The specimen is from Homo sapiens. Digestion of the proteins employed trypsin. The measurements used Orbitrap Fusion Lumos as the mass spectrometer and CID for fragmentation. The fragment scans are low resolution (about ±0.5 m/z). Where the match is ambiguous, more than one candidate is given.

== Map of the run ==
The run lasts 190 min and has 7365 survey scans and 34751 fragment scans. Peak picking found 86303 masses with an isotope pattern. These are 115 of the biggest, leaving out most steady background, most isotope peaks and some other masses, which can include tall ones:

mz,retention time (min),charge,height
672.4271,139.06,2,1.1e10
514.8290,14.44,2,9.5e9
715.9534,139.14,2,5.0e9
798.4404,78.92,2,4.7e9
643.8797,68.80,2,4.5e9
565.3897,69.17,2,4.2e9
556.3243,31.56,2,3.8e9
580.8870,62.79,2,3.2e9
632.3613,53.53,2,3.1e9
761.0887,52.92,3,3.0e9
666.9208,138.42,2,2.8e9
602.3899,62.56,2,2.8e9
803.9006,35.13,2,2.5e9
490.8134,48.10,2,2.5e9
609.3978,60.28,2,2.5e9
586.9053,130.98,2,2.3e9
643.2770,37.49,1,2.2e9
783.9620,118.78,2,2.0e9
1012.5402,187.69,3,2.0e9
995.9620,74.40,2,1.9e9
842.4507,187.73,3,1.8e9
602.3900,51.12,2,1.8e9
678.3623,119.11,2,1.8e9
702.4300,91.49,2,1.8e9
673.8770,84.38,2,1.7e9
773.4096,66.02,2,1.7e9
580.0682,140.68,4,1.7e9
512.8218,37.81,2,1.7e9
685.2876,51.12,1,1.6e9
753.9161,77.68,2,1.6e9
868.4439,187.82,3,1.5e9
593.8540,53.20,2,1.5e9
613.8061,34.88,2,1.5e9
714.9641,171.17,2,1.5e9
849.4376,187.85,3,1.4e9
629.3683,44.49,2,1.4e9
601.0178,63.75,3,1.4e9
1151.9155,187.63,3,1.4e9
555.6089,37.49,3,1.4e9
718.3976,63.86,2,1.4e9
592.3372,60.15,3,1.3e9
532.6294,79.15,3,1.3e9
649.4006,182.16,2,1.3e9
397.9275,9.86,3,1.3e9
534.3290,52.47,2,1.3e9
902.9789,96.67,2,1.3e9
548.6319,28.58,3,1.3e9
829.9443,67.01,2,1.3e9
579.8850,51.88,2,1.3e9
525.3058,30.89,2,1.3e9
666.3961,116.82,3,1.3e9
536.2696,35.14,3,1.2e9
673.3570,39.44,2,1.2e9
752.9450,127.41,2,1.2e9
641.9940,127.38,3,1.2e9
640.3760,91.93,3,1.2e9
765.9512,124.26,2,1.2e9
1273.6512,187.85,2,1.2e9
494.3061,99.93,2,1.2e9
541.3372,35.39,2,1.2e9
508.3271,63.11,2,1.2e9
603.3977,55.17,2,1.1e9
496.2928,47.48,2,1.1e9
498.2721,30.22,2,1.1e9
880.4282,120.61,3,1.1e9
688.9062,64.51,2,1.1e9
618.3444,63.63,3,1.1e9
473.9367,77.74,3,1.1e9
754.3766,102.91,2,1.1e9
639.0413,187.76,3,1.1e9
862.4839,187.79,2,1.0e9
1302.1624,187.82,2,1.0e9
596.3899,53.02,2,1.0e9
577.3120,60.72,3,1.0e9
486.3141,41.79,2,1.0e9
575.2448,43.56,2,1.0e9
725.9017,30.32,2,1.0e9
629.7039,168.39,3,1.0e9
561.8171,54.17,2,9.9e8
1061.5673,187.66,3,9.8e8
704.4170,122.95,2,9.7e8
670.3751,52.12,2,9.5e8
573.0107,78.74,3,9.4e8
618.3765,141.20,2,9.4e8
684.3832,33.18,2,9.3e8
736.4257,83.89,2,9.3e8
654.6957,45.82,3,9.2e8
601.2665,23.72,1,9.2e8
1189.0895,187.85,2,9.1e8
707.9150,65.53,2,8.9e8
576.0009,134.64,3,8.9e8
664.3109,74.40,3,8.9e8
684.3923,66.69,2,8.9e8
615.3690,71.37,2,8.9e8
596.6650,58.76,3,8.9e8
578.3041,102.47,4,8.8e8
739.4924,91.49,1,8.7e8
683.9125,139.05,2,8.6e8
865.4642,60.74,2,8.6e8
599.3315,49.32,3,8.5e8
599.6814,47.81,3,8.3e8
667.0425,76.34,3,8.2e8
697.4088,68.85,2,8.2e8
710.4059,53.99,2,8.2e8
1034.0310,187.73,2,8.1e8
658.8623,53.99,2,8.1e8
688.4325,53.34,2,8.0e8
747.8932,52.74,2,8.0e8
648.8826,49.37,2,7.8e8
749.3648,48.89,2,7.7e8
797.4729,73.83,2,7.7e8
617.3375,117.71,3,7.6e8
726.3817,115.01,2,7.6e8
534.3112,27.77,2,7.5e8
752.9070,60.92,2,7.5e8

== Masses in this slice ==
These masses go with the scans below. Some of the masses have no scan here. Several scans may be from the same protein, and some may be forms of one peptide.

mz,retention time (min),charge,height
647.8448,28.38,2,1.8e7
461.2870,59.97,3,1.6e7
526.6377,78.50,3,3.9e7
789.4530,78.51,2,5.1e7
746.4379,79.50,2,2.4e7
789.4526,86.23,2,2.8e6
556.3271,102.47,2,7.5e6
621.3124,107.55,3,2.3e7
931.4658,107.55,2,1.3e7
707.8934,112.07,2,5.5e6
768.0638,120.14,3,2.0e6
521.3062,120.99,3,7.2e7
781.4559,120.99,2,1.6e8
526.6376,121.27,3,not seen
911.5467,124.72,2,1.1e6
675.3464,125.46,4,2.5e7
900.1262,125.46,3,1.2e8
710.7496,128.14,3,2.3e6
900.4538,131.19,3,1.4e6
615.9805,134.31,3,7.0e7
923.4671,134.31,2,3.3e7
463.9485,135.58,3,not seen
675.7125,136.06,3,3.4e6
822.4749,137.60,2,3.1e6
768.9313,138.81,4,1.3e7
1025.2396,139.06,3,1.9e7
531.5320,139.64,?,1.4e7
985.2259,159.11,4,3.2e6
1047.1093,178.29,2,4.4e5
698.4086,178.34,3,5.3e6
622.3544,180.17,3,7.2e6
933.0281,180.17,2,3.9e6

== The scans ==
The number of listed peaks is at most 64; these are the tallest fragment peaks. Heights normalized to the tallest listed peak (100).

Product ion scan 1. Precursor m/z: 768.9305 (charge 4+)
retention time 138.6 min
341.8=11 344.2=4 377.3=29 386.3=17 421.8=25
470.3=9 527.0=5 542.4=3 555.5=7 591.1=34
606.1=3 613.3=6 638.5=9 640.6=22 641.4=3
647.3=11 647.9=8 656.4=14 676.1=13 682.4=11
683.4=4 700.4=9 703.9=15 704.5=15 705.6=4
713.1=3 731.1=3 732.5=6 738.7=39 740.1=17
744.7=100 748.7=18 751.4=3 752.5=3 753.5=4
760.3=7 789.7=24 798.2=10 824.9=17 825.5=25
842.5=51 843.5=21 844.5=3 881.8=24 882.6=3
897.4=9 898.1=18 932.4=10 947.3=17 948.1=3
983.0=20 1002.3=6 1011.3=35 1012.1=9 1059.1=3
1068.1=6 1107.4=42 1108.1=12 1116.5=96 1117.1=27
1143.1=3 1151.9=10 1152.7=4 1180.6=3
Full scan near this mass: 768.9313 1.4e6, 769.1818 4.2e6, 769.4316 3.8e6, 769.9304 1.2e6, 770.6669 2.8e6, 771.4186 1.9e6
Labelled peaks:
b1: 344.2
y11 2+: 591.1
b4: 613.3
y12 2+: 640.6
y13 2+: 676.1
b5-H2O: 682.4
b5: 700.4
y14-H2O 2+: 731.1
y14 2+: 740.1
y22 3+: 744.7
b14 2+: 748.7
b6-H2O: 753.5
y15 2+: 789.7
b15 2+: 798.2
y16 2+: 824.9
b7: 842.5
b7 M+1: 843.5
y17 2+: 881.8
b17 2+: 897.4
y18 2+: 932.4
b18 2+: 947.3
y19 2+: 983.0
y20 2+: 1011.3
y22 2+: 1116.5
y23 2+: 1151.9
y11: 1180.6
Peptide matches:
#1 [+229.1629]-NPTASAAPLGTTLAVQAVPTAHSIVQATR (confidence 99%)

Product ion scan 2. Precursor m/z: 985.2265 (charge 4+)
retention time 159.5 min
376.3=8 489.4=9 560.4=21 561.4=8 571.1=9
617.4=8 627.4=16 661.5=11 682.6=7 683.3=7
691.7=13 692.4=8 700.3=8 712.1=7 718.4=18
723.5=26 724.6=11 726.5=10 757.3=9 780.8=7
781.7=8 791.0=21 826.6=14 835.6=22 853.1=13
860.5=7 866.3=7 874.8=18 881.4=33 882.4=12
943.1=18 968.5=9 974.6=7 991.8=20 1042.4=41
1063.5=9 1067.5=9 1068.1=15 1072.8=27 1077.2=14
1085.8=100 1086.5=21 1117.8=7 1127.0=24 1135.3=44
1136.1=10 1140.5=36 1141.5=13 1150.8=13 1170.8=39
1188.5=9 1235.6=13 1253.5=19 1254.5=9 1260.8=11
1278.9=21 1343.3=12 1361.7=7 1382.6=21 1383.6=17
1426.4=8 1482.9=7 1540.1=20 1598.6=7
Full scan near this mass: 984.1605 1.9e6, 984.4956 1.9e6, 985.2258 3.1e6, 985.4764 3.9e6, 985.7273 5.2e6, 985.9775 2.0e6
Labelled peaks:
y1: 376.3
y2: 489.4
y3: 560.4
y3 M+1: 561.4
b4: 617.4
b10 2+: 627.4
b5-H2O: 700.3
b5: 718.4
y4: 723.5
y4 M+1: 724.6
y17 3+: 757.3
y18 3+: 780.8
y5: 860.5
b6: 881.4
b6 M+1: 882.4
y13 2+: 943.1
b7: 968.5
y6: 974.6
y14 2+: 991.8
y15 2+: 1042.4
b27 3+: 1072.8
y16 2+: 1085.8
b28 3+ or y17-NH3 2+: 1127.0
y17 2+: 1135.3
b9: 1140.5
b9 M+1: 1141.5
b29 3+: 1150.8
y18 2+: 1170.8
b30 3+: 1188.5
b10: 1253.5
b10 M+1: 1254.5
y20 2+: 1278.9
y21 2+: 1343.3
b23 2+: 1361.7
b11: 1382.6
b11 M+1: 1383.6
b24 2+: 1426.4
b25 2+: 1482.9
b26 2+: 1540.1
b13: 1598.6
Peptide matches:
#1 [+229.1629]-DQGSTYSGDLESEAVSTPHSWEEELNHYALK[+229.1629] (confidence 99%)

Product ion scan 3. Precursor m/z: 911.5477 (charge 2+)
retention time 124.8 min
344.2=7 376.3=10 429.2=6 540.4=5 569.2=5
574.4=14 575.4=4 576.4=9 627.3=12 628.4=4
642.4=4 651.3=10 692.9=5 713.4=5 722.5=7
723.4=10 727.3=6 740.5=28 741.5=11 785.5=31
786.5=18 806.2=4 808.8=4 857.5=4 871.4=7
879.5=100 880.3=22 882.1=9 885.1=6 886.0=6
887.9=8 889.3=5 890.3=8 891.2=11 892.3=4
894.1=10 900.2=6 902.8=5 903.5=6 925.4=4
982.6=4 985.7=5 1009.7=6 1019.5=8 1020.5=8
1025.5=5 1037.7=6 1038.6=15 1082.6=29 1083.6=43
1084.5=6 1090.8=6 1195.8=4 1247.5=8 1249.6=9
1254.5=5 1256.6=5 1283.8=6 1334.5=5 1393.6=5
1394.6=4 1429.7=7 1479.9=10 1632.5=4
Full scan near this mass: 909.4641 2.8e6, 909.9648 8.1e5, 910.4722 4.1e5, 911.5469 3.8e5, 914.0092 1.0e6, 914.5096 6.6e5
Labelled peaks:
b1: 344.2
y1: 376.3
b3: 540.4
y3: 574.4
y3 M+1: 575.4
b4: 627.3
b4 M+1: 628.4
b5-H2O: 722.5
b5-NH3: 723.4
b5: 740.5
b5 M+1: 741.5
y5: 785.5
y5 M+1: 786.5
y7: 985.7
a8: 1009.7
b8-H2O: 1019.5
b8: 1037.7
y8: 1082.6
y9: 1195.8
Peptide matches:
#1 [+229.1629]-NPVSLPSLPNPTK[+229.1629] (confidence 99%)

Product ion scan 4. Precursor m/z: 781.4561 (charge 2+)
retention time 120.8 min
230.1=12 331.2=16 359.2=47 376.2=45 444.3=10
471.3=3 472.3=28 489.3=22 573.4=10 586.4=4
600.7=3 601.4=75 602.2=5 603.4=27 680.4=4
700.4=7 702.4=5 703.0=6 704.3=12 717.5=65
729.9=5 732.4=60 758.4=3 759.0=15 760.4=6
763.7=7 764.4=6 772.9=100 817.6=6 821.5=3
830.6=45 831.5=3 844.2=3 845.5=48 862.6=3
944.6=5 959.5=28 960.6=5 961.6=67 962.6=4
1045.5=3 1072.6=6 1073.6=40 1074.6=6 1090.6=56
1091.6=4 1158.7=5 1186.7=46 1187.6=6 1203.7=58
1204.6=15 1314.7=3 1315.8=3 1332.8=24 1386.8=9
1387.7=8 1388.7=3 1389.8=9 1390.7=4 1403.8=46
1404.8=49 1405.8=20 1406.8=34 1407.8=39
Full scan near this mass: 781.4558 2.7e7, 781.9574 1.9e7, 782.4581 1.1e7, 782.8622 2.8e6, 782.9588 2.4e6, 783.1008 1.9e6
Labelled peaks:
a1: 331.2
b1: 359.2
y1: 376.2
a2: 444.3
y2-H2O: 471.3
b2: 472.3
y2: 489.3
a3: 573.4
y3-NH3: 586.4
b3: 601.4
b3 M+1: 602.2
y3: 603.4
y4-NH3: 700.4
a4: 704.3
y4: 717.5
b4: 732.4
prec-H2O 2+: 772.9
a5: 817.6
y5: 830.6
y5 M+1: 831.5
b5: 845.5
y6-NH3: 944.6
b6: 959.5
b6 M+1: 960.6
y6: 961.6
y6 M+1: 962.6
a7: 1045.5
y7-H2O: 1072.6
b7: 1073.6
b7 M+1: 1074.6
y7: 1090.6
y7 M+1: 1091.6
a8: 1158.7
b8: 1186.7
b8 M+1: 1187.6
y8: 1203.7
y8 M+1: 1204.6
Peptide matches:
#1 [+229.1629]-EIEMLNNLK[+229.1629] (confidence 99%)

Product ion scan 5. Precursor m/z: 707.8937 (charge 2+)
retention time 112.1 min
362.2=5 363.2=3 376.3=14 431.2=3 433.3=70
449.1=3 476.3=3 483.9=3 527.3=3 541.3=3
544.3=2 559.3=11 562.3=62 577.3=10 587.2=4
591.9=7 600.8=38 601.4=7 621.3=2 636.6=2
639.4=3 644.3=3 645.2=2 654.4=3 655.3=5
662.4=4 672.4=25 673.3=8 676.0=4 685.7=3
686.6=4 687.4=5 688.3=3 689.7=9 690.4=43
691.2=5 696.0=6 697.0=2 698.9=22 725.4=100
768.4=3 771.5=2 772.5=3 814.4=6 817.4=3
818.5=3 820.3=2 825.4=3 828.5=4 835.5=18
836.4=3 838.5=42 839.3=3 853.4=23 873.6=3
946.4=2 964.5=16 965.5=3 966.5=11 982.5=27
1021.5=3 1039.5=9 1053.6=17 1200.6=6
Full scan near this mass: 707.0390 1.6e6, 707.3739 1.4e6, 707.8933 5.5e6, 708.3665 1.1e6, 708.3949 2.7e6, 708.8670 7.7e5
Labelled peaks:
b3: 362.2
y1: 376.3
b4-H2O: 431.2
y2: 433.3
y7 2+: 527.3
y3-H2O: 544.3
b5-H2O: 559.3
y3: 562.3
b5: 577.3
y8 2+: 600.8
a6: 662.4
b6-H2O: 672.4
b6: 690.4
b6 M+1: 691.2
prec-H2O 2+: 698.9
y4: 725.4
a7: 825.4
b7-H2O: 835.5
y5: 838.5
b7: 853.4
b8-H2O: 964.5
y6: 966.5
b8: 982.5
b9-H2O: 1021.5
b9: 1039.5
y7: 1053.6
y8: 1200.6
Peptide matches:
#1 TLFSQLYEGK[+229.1629] (confidence 99%)

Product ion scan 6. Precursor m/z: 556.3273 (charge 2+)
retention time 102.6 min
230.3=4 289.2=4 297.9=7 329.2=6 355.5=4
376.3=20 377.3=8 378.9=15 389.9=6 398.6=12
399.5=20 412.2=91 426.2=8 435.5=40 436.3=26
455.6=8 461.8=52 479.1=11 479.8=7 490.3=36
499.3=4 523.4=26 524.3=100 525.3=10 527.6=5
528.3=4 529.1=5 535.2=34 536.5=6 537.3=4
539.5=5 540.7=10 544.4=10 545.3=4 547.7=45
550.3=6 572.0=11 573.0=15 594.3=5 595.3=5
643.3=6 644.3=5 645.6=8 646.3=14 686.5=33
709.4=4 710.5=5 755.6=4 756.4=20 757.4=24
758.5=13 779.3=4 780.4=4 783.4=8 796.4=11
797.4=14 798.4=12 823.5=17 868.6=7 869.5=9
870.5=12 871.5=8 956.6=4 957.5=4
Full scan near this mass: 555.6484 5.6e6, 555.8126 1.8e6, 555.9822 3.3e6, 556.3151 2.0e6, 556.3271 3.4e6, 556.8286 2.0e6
Labelled peaks:
y3: 289.2
b1: 329.2
b5 2+: 412.2
y4 or b2: 426.2
b6 2+: 461.8
b7 2+: 490.3
prec-H2O 2+: 547.7
y6 or b4: 686.5
y7: 783.4
b5: 823.5
Peptide matches:
#1 [+229.1629]-VPFIHVGN (confidence 95%)

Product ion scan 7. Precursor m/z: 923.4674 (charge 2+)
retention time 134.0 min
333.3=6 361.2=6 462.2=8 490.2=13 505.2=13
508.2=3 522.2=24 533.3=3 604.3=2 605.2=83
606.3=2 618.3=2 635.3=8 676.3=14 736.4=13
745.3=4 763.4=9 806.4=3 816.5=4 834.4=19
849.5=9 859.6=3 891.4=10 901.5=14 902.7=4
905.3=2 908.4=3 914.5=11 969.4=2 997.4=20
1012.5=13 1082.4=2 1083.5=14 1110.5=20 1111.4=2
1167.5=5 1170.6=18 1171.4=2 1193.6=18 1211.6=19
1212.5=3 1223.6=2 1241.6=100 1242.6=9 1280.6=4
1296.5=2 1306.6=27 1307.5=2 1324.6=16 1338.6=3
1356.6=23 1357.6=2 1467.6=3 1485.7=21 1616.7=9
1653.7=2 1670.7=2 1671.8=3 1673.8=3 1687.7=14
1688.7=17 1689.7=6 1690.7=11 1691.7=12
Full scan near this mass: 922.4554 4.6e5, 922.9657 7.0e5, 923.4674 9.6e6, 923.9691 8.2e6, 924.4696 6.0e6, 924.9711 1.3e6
Labelled peaks:
a1: 333.3
b1: 361.2
a2: 462.2
b2: 490.2
y4-NH3: 505.2
y4: 522.2
y9-H2O 2+: 533.3
b3: 605.2
b3 M+1: 606.3
y5-NH3: 618.3
y5: 635.3
b4: 676.3
y6: 736.4
b5-H2O: 745.3
b5: 763.4
a6: 806.4
b6-H2O: 816.5
b6: 834.4
y7: 849.5
prec-H2O 2+: 914.5
a7: 969.4
b7: 997.4
y8: 1012.5
a8: 1082.4
y9: 1083.5
b8: 1110.5
b8 M+1: 1111.4
y10: 1170.6
y10 M+1: 1171.4
b9-H2O: 1193.6
b9: 1211.6
b9 M+1: 1212.5
y11-H2O: 1223.6
y11: 1241.6
y11 M+1: 1242.6
b10-H2O: 1306.6
b10-H2O M+1: 1307.5
b10: 1324.6
y12-H2O: 1338.6
y12: 1356.6
y12 M+1: 1357.6
y13-H2O: 1467.6
y13: 1485.7
b13-H2O: 1653.7
b13: 1671.8
Peptide matches:
#1 [+229.1629]-MEDASAYLTLPSYR (confidence 99%)

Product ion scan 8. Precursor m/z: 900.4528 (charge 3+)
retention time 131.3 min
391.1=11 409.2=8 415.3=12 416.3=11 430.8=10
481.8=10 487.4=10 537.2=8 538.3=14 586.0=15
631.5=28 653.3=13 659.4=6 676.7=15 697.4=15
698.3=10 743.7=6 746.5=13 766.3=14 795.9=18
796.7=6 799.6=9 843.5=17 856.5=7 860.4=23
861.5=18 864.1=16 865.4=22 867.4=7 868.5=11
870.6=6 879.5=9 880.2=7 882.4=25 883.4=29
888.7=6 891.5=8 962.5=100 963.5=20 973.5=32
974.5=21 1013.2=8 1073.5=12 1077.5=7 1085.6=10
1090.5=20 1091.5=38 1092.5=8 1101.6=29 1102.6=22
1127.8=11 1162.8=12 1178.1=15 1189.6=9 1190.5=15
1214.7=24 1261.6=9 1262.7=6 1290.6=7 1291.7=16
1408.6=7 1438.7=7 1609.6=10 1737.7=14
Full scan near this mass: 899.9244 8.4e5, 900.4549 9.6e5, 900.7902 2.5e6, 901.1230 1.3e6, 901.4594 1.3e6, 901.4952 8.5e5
Labelled peaks:
y3: 409.2
b2: 415.3
y8 2+: 481.8
b7 2+: 487.4
y4: 538.3
b9 2+: 631.5
y5: 653.3
b5: 697.4
b11-H2O 2+: 746.5
y6: 766.3
b12-H2O 2+: 795.9
b6: 860.4
y14 2+: 864.1
y7: 865.4
y8: 962.5
y8 M+1: 963.5
b7: 973.5
b7 M+1: 974.5
y18-H2O 2+: 1085.6
y9: 1091.5
y9 M+1: 1092.5
b8: 1101.6
b8 M+1: 1102.6
y10: 1190.5
b19 2+: 1214.7
b9: 1261.6
b9 M+1: 1262.7
y11: 1291.7
b10: 1408.6
y12: 1438.7
b13: 1737.7
Peptide matches:
#1 [+229.1629]-NAPGQYIQC[+57.0215]FTVQ[+0.9840]PVLDEHPR (confidence 45%)
#2 [+229.1629]-NAPGQYIQ[+0.9840]C[+57.0215]FTVQPVLDEHPR (confidence 30%)
#3 [+229.1629]-N[+0.9840]APGQYIQC[+57.0215]FTVQPVLDEHPR (confidence 10%)
The site of the modification is ambiguous.

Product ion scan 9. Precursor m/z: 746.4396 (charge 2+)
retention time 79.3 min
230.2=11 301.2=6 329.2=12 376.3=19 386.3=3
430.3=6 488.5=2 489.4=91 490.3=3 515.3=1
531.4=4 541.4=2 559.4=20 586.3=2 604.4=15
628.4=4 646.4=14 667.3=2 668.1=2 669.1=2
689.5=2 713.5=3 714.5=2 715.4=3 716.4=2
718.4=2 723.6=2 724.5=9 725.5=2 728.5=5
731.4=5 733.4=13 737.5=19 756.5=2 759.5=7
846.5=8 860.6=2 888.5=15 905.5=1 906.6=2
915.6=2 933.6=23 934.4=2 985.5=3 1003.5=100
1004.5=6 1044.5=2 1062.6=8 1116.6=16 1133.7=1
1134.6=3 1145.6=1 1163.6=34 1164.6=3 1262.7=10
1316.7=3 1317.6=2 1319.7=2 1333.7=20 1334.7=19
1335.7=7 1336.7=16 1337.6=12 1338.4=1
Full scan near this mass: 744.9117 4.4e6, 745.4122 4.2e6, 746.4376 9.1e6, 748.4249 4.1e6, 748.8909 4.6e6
Labelled peaks:
a1: 301.2
b1: 329.2
y1: 376.3
b2: 430.3
y2: 489.4
y2 M+1: 490.3
a3: 531.4
b3-H2O: 541.4
b3: 559.4
y3: 604.4
b4-H2O: 628.4
b4: 646.4
y4-H2O: 715.4
a5: 731.4
y4: 733.4
prec-H2O 2+: 737.5
b5: 759.5
y5: 846.5
a6: 860.6
b6: 888.5
y6: 933.6
y6 M+1: 934.4
b7-H2O: 985.5
b7: 1003.5
b7 M+1: 1004.5
y7-H2O: 1044.5
y7: 1062.6
b8: 1116.6
y8-H2O: 1145.6
y8: 1163.6
y8 M+1: 1164.6
Peptide matches:
#1 [+229.1629]-VTESIEDIK[+229.1629] (confidence 99%)

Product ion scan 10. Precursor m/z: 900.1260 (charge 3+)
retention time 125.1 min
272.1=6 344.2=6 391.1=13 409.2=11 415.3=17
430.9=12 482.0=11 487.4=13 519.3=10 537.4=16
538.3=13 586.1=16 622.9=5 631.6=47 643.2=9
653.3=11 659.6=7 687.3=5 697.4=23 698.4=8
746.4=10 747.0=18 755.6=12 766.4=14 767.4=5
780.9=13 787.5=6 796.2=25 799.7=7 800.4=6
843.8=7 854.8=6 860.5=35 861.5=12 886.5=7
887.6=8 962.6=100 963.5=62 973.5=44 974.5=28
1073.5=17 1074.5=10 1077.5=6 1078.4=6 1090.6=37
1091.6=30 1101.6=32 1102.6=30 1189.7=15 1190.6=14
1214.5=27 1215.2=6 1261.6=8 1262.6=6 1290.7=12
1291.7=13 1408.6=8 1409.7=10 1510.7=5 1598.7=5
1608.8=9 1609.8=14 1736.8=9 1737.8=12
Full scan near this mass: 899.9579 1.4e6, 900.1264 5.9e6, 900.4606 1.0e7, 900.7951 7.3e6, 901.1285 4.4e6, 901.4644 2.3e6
Labelled peaks:
y2: 272.1
b1: 344.2
y3: 409.2
b2: 415.3
y11 3+ or b6 2+: 430.9
y8 2+: 482.0
b7 2+: 487.4
y4: 538.3
b9 2+: 631.6
y5: 653.3
b5: 697.4
b5 M+1: 698.4
b11-H2O 2+: 746.4
b11 2+: 755.6
y6: 766.4
y6 M+1: 767.4
y13 2+: 799.7
b6: 860.5
b6 M+1: 861.5
y8: 962.6
y8 M+1: 963.5
b7: 973.5
b7 M+1: 974.5
y9-NH3: 1073.5
y9-NH3 M+1: 1074.5
y9: 1090.6
y9 M+1: 1091.6
b8: 1101.6
y10: 1189.7
b19 2+: 1214.5
b9: 1261.6
y11: 1290.7
b10: 1408.6
b12: 1608.8
b13: 1736.8
Peptide matches:
#1 [+229.1629]-NAPGQYIQC[+57.0215]FTVQPVLDEHPR (confidence 99%)

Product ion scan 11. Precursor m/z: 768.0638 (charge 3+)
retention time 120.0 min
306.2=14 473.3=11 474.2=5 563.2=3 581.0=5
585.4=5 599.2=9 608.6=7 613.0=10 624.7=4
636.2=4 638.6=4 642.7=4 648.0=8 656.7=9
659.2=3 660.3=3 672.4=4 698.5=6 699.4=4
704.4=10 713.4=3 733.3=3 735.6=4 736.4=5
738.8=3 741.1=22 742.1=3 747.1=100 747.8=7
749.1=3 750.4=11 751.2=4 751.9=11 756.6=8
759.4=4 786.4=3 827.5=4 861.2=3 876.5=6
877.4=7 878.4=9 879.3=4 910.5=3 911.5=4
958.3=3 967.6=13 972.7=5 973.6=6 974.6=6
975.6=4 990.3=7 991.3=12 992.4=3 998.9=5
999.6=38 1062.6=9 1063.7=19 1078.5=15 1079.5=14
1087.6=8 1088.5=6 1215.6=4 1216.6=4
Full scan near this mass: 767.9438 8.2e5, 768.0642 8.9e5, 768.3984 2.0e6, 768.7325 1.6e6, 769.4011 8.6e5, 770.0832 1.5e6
Labelled peaks:
y2: 306.2
b3: 585.4
b8 2+: 613.0
b9 2+: 656.7
b4: 698.5
y6-NH3: 733.3
y6: 750.4
y6 M+1: 751.2
b5: 827.5
b13 2+: 877.4
y7: 878.4
y7 M+1: 879.3
y16 2+: 972.7
y9: 1078.5
b7: 1087.6
b7 M+1: 1088.5
y10: 1215.6
Peptide matches:
#1 [+229.1629]-EILLEM[+15.9949]IHSIQNSQDMR (confidence 99%)

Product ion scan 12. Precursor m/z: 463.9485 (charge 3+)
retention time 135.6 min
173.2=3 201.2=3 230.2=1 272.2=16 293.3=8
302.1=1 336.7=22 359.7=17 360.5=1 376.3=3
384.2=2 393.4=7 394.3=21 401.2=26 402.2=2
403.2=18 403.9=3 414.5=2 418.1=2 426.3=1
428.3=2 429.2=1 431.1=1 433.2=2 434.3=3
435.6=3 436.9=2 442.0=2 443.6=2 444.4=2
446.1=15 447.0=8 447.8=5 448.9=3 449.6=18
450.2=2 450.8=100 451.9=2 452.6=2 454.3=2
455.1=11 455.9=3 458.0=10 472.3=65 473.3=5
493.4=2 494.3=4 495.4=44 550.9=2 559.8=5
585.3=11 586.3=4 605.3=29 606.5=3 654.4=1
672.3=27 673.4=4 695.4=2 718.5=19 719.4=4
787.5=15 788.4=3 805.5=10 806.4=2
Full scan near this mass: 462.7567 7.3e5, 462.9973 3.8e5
Labelled peaks:
y3 2+: 201.2
y2: 272.2
y5 2+: 293.3
y6 2+: 336.7
b4 2+: 359.7
y7 2+: 393.4
b5-H2O 2+: 394.3
y3: 401.2
y3 M+1: 402.2
b5 2+: 403.2
b6-H2O 2+: 450.8
y4-H2O: 454.3
prec-H2O 3+: 458.0
y4: 472.3
y4 M+1: 473.3
b7 2+: 495.4
b8 2+: 559.8
y5: 585.3
y5 M+1: 586.3
b3: 605.3
b3 M+1: 606.5
y6: 672.3
y6 M+1: 673.4
b4: 718.5
b4 M+1: 719.4
b5-H2O: 787.5
b5-H2O M+1: 788.4
b5: 805.5
b5 M+1: 806.4
Peptide matches:
#1 [+229.1629]-IYVISLAEPR (confidence 99%)

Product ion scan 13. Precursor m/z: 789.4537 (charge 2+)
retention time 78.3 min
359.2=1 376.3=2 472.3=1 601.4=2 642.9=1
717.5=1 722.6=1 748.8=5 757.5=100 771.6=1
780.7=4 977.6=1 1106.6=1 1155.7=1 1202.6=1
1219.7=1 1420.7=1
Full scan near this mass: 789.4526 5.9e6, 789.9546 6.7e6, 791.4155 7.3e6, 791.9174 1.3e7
Labelled peaks:
y1: 376.3
b3: 601.4
prec-H2O 2+: 780.7
Peptide matches:
#1 [+229.1629]-EIEM[+15.9949]LNNLK[+229.1629] (confidence 90%)

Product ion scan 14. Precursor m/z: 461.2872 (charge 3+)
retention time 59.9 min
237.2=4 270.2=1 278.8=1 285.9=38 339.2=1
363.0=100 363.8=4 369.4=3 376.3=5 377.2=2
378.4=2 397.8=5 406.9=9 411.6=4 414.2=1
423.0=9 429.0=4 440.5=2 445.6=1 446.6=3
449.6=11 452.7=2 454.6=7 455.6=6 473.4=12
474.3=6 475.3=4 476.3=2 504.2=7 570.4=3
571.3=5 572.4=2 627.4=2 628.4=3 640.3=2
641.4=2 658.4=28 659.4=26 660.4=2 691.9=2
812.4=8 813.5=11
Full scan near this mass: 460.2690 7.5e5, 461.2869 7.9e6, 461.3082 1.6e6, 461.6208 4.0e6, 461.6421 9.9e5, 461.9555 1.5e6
Labelled peaks:
y2 2+: 237.2
y3 2+: 285.9
y5 2+: 363.0
y1: 376.3
y1 M+1: 377.2
b5 2+: 378.4
b6 2+: 406.9
y2: 473.4
y3: 570.4
b3: 571.3
b3 M+1: 572.4
y4: 627.4
b4-H2O: 640.3
b4: 658.4
b6: 812.4
Peptide matches:
#1 [+229.1629]-VELSPGPPK[+229.1629] (confidence 65%)
#2 [+229.1629]-LLDSPGPPK[+229.1629] (confidence 20%)
Another sequence also explains some of the peaks.

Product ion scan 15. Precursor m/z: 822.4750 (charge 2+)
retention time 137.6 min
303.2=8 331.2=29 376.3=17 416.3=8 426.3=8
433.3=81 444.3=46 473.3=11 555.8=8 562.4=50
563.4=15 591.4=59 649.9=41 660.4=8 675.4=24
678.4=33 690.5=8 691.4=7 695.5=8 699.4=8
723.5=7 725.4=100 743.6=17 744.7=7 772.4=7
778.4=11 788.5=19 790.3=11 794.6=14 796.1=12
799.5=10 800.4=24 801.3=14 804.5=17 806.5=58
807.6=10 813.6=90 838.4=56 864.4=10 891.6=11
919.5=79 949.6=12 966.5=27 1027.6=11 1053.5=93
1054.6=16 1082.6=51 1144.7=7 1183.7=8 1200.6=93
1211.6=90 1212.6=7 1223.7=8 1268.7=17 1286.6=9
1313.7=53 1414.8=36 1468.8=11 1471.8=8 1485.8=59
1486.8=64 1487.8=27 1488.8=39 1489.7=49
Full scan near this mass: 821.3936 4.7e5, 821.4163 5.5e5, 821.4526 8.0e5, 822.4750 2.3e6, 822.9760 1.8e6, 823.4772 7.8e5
Relative to scan 5, this peptide measures about 229.16 Da heavier. Shared peaks include scan 5's y1, y2, y3, y4, y5, y6, y7 and y8. Moved by the same mass: that scan's b3 to 591.4, b5 to 806.5, b6 to 919.5, b7 to 1082.6, b8 to 1211.6.
Labelled peaks:
a1: 303.2
b1: 331.2
y1: 376.3
b2-H2O: 426.3
y2: 433.3
b2: 444.3
y3: 562.4
b3: 591.4
b4-H2O: 660.4
b4: 678.4
y4: 725.4
a5: 778.4
b5-H2O: 788.5
b5: 806.5
b5 M+1: 807.6
prec-H2O 2+: 813.6
y5: 838.4
a6: 891.6
b6: 919.5
y6-NH3: 949.6
y6: 966.5
y7: 1053.5
y7 M+1: 1054.6
b7: 1082.6
y8: 1200.6
b8: 1211.6
b8 M+1: 1212.6
b9: 1268.7
y9: 1313.7
Peptide matches:
#1 [+229.1629]-TLFSQLYEGK[+229.1629] (confidence 99%)

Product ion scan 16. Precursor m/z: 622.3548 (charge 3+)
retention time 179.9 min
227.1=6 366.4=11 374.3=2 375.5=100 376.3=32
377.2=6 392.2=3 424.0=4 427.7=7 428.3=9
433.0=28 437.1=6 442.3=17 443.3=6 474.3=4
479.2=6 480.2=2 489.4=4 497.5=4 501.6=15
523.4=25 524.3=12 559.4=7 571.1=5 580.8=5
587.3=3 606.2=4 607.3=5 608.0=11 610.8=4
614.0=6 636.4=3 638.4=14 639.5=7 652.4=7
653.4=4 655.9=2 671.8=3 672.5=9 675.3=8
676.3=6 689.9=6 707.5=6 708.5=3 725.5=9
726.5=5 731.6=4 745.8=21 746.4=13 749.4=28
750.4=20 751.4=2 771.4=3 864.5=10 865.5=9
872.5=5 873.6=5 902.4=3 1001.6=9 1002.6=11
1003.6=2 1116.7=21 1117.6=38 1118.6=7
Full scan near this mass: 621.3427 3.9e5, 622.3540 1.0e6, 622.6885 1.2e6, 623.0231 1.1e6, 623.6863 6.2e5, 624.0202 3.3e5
Labelled peaks:
y4 2+: 375.5
y1: 376.3
y1 M+1: 377.2
y5 2+: 433.0
b2: 442.3
b2 M+1: 443.3
b7 2+: 501.6
y2: 523.4
b9 2+: 607.3
b4: 638.4
b4 M+1: 639.5
y3: 652.4
b10 2+: 671.8
b5-H2O: 707.5
b5-H2O M+1: 708.5
b5: 725.5
b5 M+1: 726.5
b11 2+: 745.8
y4: 749.4
y5: 864.5
b6: 872.5
b7: 1001.6
b8: 1116.7
Peptide matches:
#1 [+229.1629]-LVPVSFEDPEFK[+229.1629] (confidence 99%)

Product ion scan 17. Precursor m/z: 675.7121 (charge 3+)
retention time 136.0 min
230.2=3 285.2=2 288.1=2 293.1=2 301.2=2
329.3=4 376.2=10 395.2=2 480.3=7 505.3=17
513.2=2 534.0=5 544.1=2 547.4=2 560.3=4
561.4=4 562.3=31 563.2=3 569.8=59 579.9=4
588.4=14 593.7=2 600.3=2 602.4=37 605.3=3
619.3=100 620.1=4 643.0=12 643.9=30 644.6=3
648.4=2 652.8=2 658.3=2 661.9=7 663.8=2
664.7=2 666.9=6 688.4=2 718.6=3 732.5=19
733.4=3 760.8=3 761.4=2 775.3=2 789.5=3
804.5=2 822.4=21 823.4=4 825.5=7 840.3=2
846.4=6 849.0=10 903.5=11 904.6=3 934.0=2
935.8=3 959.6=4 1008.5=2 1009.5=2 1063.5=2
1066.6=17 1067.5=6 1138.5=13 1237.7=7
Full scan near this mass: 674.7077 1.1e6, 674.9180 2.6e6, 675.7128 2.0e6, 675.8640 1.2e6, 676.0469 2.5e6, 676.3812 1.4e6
Labelled peaks:
b1: 329.3
y1: 376.2
y6 2+: 480.3
y2: 505.3
y3: 562.3
y3 M+1: 563.2
b8 2+: 602.4
y8 2+: 619.3
b10 2+: 732.5
b5: 789.5
y5-H2O: 804.5
y5: 822.4
y5 M+1: 823.4
b12 2+: 825.5
y12 2+: 849.0
b6: 903.5
b6 M+1: 904.6
y6: 959.6
b7: 1066.6
b7 M+1: 1067.5
Peptide matches:
#1 [+229.1629]-VPSYLNYHFLGEK[+229.1629] (confidence 99%)

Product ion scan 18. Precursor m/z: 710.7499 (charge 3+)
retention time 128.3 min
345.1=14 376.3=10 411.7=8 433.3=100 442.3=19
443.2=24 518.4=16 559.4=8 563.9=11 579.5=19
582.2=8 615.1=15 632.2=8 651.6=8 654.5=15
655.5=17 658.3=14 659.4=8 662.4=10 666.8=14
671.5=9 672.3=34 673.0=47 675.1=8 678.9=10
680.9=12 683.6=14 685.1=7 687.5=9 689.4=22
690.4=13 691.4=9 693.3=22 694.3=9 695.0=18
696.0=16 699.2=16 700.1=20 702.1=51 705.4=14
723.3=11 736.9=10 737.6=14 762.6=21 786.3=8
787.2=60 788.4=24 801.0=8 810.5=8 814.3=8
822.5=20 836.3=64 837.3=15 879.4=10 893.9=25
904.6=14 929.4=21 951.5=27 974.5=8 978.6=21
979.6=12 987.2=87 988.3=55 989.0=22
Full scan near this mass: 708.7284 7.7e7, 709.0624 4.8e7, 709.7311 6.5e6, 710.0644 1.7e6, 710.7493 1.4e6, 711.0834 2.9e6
Labelled peaks:
b1: 345.1
y4 or b3: 559.4
b6 2+: 579.5
b7 2+: 615.1
b4-H2O: 654.5
y5: 658.3
y5 M+1: 659.4
b4 or b8 2+: 672.3
b9 2+: 736.9
b11 2+: 836.3
b13 2+: 978.6
Peptide matches:
#1 [+229.1629]-DLTIQK[+229.1629]ADEVVWVR (confidence 99%)

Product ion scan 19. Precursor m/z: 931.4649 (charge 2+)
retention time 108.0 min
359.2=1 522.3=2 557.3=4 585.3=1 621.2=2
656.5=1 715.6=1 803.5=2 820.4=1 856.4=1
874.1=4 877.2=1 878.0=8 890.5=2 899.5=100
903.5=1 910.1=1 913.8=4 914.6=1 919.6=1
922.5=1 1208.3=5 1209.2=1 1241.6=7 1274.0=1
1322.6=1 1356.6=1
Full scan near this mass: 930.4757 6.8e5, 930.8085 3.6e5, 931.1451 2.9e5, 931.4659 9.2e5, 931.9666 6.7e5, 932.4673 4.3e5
Labelled peaks:
b3: 621.2
y11: 1241.6
Peptide matches:
#1 [+229.1629]-M[+15.9949]EDASAYLTLPSYR (confidence 90%)

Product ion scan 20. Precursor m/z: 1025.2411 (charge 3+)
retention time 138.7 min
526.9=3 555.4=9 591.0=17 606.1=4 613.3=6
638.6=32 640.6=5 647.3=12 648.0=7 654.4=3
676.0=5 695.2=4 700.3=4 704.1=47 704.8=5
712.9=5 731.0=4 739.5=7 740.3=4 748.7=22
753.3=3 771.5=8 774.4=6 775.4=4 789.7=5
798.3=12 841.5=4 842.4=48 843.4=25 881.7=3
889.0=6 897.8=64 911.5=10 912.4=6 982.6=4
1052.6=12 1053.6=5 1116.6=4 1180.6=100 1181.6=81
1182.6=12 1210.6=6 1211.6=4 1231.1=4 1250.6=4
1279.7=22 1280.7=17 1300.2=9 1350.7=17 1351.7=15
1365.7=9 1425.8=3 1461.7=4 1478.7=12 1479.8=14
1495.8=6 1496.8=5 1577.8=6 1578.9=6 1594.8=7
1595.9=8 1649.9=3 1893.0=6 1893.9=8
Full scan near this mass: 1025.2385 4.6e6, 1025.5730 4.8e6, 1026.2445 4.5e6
Labelled peaks:
b10 2+: 555.4
y11 2+: 591.0
b4: 613.3
y12 2+: 640.6
y13 2+: 676.0
b5: 700.3
y14-H2O 2+: 731.0
b14-H2O 2+: 739.5
b14 2+: 748.7
b6-H2O: 753.3
b6: 771.5
y7: 774.4
y7 M+1: 775.4
b15 2+: 798.3
b7: 842.4
b7 M+1: 843.4
y17 2+: 881.7
b17 2+: 897.8
y8: 911.5
y8 M+1: 912.4
b9: 1052.6
b9 M+1: 1053.6
y22 2+: 1116.6
y11: 1180.6
y11 M+1: 1181.6
b11: 1210.6
b11 M+1: 1211.6
y25 2+: 1231.1
y12: 1279.7
y12 M+1: 1280.7
b25 2+: 1300.2
y13: 1350.7
y13 M+1: 1351.7
y28 2+: 1365.7
y14: 1478.7
y14 M+1: 1479.8
b14: 1495.8
b14 M+1: 1496.8
y15: 1577.8
y15 M+1: 1578.9
b15: 1594.8
b15 M+1: 1595.9
b18: 1893.0
b18 M+1: 1893.9
Peptide matches:
#1 [+229.1629]-NPTASAAPLGTTLAVQAVPTAHSIVQATR selected as M+1 (confidence 55%)
#2 [+229.1629]-NPTASAAPLGTTLAVQ[+0.9840]AVPTAHSIVQATR (confidence 40%)
Deamidation and a 13C precursor both add about 1 Da.

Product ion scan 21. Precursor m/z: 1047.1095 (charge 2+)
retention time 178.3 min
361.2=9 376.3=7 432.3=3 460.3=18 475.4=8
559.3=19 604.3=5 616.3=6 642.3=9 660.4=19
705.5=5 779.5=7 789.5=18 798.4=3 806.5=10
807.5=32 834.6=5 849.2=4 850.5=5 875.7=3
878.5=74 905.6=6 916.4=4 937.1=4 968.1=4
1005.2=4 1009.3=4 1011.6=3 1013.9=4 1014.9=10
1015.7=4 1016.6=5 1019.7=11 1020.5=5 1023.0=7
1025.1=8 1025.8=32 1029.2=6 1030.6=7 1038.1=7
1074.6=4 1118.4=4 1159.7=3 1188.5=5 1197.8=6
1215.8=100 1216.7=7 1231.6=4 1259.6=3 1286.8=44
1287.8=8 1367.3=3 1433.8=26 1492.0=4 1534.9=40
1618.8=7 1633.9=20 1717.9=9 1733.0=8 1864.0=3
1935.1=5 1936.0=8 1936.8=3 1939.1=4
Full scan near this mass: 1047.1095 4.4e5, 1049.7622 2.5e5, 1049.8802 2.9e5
Labelled peaks:
b1: 361.2
y1: 376.3
a2: 432.3
b2: 460.3
y2: 475.4
b3: 559.3
y3: 604.3
b4-H2O: 642.3
b4: 660.4
y4: 705.5
a5: 779.5
b5-H2O or y5-NH3: 789.5
y5: 806.5
b5: 807.5
a6: 850.5
b6: 878.5
y6: 905.6
y7: 1019.7
y7 M+1: 1020.5
prec-H2O 2+: 1038.1
b8: 1074.6
y9-H2O: 1197.8
y9: 1215.8
y9 M+1: 1216.7
y10: 1286.8
y11: 1433.8
y12: 1534.9
b13: 1618.8
y13: 1633.9
b14: 1717.9
y14: 1733.0
Peptide matches:
#1 [+229.1629]-MVVTFAPVNVTTEVK[+229.1629] (confidence 99%)

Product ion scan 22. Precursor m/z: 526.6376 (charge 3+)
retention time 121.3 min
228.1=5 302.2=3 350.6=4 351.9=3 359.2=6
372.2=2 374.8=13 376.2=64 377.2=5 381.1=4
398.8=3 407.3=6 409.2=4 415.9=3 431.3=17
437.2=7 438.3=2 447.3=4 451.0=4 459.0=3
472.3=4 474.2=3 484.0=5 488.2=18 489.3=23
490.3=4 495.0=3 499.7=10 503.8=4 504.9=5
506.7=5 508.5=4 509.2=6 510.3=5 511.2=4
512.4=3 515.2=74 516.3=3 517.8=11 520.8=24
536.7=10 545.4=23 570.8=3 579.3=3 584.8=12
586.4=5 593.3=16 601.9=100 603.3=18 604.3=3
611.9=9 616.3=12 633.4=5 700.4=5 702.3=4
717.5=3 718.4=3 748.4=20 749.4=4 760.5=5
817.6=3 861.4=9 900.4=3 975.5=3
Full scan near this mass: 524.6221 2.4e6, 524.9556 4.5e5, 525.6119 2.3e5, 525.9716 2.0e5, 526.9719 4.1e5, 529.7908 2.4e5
Compared with scan 4, the neutral mass is about 15.99 Da heavier. Recurring here: that scan's y1, y2, y3 and y4. Moved by the same mass: that scan's b4 to 748.4, b5 to 861.4, b6 to 975.5.
Labelled peaks:
b4 2+: 374.8
y1: 376.2
y1 M+1: 377.2
y5 2+: 415.9
b5 2+: 431.3
b6 2+: 488.2
y2: 489.3
y2 M+1: 490.3
prec-H2O 3+: 520.8
b7 2+: 545.4
y3-NH3: 586.4
b8 2+: 601.9
y3: 603.3
y3 M+1: 604.3
y4: 717.5
b4: 748.4
b4 M+1: 749.4
b5: 861.4
b6: 975.5
Peptide matches:
#1 [+229.1629]-EIEM[+15.9949]LNNLK[+229.1629] (confidence 99%)

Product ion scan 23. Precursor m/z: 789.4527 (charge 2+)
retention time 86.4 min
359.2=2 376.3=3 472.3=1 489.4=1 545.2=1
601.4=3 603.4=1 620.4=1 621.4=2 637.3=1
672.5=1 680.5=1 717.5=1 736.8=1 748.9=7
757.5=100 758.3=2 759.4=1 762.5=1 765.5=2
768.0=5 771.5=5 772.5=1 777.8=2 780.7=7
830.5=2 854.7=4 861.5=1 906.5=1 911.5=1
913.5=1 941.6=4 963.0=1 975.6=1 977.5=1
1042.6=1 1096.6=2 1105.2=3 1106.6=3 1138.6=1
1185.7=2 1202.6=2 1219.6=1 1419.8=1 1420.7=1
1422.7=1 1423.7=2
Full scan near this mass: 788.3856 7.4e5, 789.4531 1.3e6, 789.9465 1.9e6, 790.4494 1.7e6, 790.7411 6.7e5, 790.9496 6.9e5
Relative to scan 4, the neutral mass is about 15.99 Da heavier. Recurring here: scan 4's b3 and y1. Shifted by that mass: scan 4's b8 to 1202.6, y7 to 1106.6.
Labelled peaks:
y1: 376.3
b3: 601.4
prec-H2O 2+: 780.7
y7: 1106.6
b8: 1202.6
Peptide matches:
#1 [+229.1629]-EIEM[+15.9949]LNNLK[+229.1629] (confidence 99%)

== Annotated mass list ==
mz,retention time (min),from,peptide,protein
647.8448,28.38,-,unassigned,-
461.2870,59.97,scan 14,[+229.1629]-VELSPGPPK[+229.1629] (uncertain),-
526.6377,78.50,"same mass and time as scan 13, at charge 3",[+229.1629]-EIEM[+15.9949]LNNLK[+229.1629],DOCK2
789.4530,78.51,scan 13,[+229.1629]-EIEM[+15.9949]LNNLK[+229.1629],DOCK2
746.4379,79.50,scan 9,[+229.1629]-VTESIEDIK[+229.1629],ZMYM4
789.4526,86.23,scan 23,[+229.1629]-EIEM[+15.9949]LNNLK[+229.1629],DOCK2
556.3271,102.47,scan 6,[+229.1629]-VPFIHVGN,MTX2
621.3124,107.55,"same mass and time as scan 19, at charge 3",[+229.1629]-M[+15.9949]EDASAYLTLPSYR,DOCK2
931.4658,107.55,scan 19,[+229.1629]-M[+15.9949]EDASAYLTLPSYR,DOCK2
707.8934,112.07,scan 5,TLFSQLYEGK[+229.1629],DOCK2
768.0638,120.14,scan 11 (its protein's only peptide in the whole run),[+229.1629]-EILLEM[+15.9949]IHSIQNSQDMR,BAG2 (rests on one peptide)
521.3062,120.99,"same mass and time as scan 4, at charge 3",[+229.1629]-EIEMLNNLK[+229.1629],DOCK2
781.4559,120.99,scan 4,[+229.1629]-EIEMLNNLK[+229.1629],DOCK2
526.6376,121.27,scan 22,[+229.1629]-EIEM[+15.9949]LNNLK[+229.1629],DOCK2
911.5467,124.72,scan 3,[+229.1629]-NPVSLPSLPNPTK[+229.1629],ATF7IP
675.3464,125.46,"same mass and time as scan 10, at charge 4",[+229.1629]-NAPGQYIQC[+57.0215]FTVQPVLDEHPR,DOCK2
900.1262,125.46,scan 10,[+229.1629]-NAPGQYIQC[+57.0215]FTVQPVLDEHPR,DOCK2
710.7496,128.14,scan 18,[+229.1629]-DLTIQK[+229.1629]ADEVVWVR,DARS1
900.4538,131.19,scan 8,[+229.1629]-NAPGQYIQC[+57.0215]FTVQ[+0.9840]PVLDEHPR (site uncertain),DOCK2
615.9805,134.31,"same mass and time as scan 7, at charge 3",[+229.1629]-MEDASAYLTLPSYR,DOCK2
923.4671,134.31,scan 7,[+229.1629]-MEDASAYLTLPSYR,DOCK2
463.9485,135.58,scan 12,[+229.1629]-IYVISLAEPR,DARS1
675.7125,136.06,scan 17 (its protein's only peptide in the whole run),[+229.1629]-VPSYLNYHFLGEK[+229.1629],FZD1 (rests on one peptide)
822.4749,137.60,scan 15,[+229.1629]-TLFSQLYEGK[+229.1629],DOCK2
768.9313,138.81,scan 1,[+229.1629]-NPTASAAPLGTTLAVQAVPTAHSIVQATR,ATF7IP
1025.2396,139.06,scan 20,[+229.1629]-NPTASAAPLGTTLAVQAVPTAHSIVQATR selected as M+1 (uncertain),ATF7IP
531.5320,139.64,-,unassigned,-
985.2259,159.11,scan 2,[+229.1629]-DQGSTYSGDLESEAVSTPHSWEEELNHYALK[+229.1629],ZMYM4
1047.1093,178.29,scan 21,[+229.1629]-MVVTFAPVNVTTEVK[+229.1629],EEF1A1 (or a close relative)
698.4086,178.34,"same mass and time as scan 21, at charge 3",[+229.1629]-MVVTFAPVNVTTEVK[+229.1629],EEF1A1 (or a close relative)
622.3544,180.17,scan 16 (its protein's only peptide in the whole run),[+229.1629]-LVPVSFEDPEFK[+229.1629],ATE1 (rests on one peptide)
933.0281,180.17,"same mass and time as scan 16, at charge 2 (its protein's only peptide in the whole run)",[+229.1629]-LVPVSFEDPEFK[+229.1629],ATE1 (rests on one peptide)

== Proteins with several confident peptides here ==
- Scans 1, 3 and 20: 2 peptides of Activating transcription factor 7-interacting protein 1 (ATF7IP, Q6VMQ6). These scans cover residues 831-843 and 858-886 of its 1270 residues.
- Scans 2 and 9: 2 peptides of Zinc finger MYM-type protein 4 (ZMYM4, Q5VZL5). These scans cover residues 1027-1035 and 1085-1115 of its 1548 residues.
- Scans 4, 5, 7, 8, 10, 13, 15, 19, 22 and 23: 4 peptides of Dedicator of cytokinesis protein 2 (DOCK2, Q92608). These scans cover residues 269-277, 559-572, 752-761 and 1400-1420 of its 1830 residues.
- Scans 12 and 18: 2 peptides of Aspartate--tRNA ligase, cytoplasmic (DARS1, P14868). These scans cover residues 50-63 and 142-151 of its 501 residues.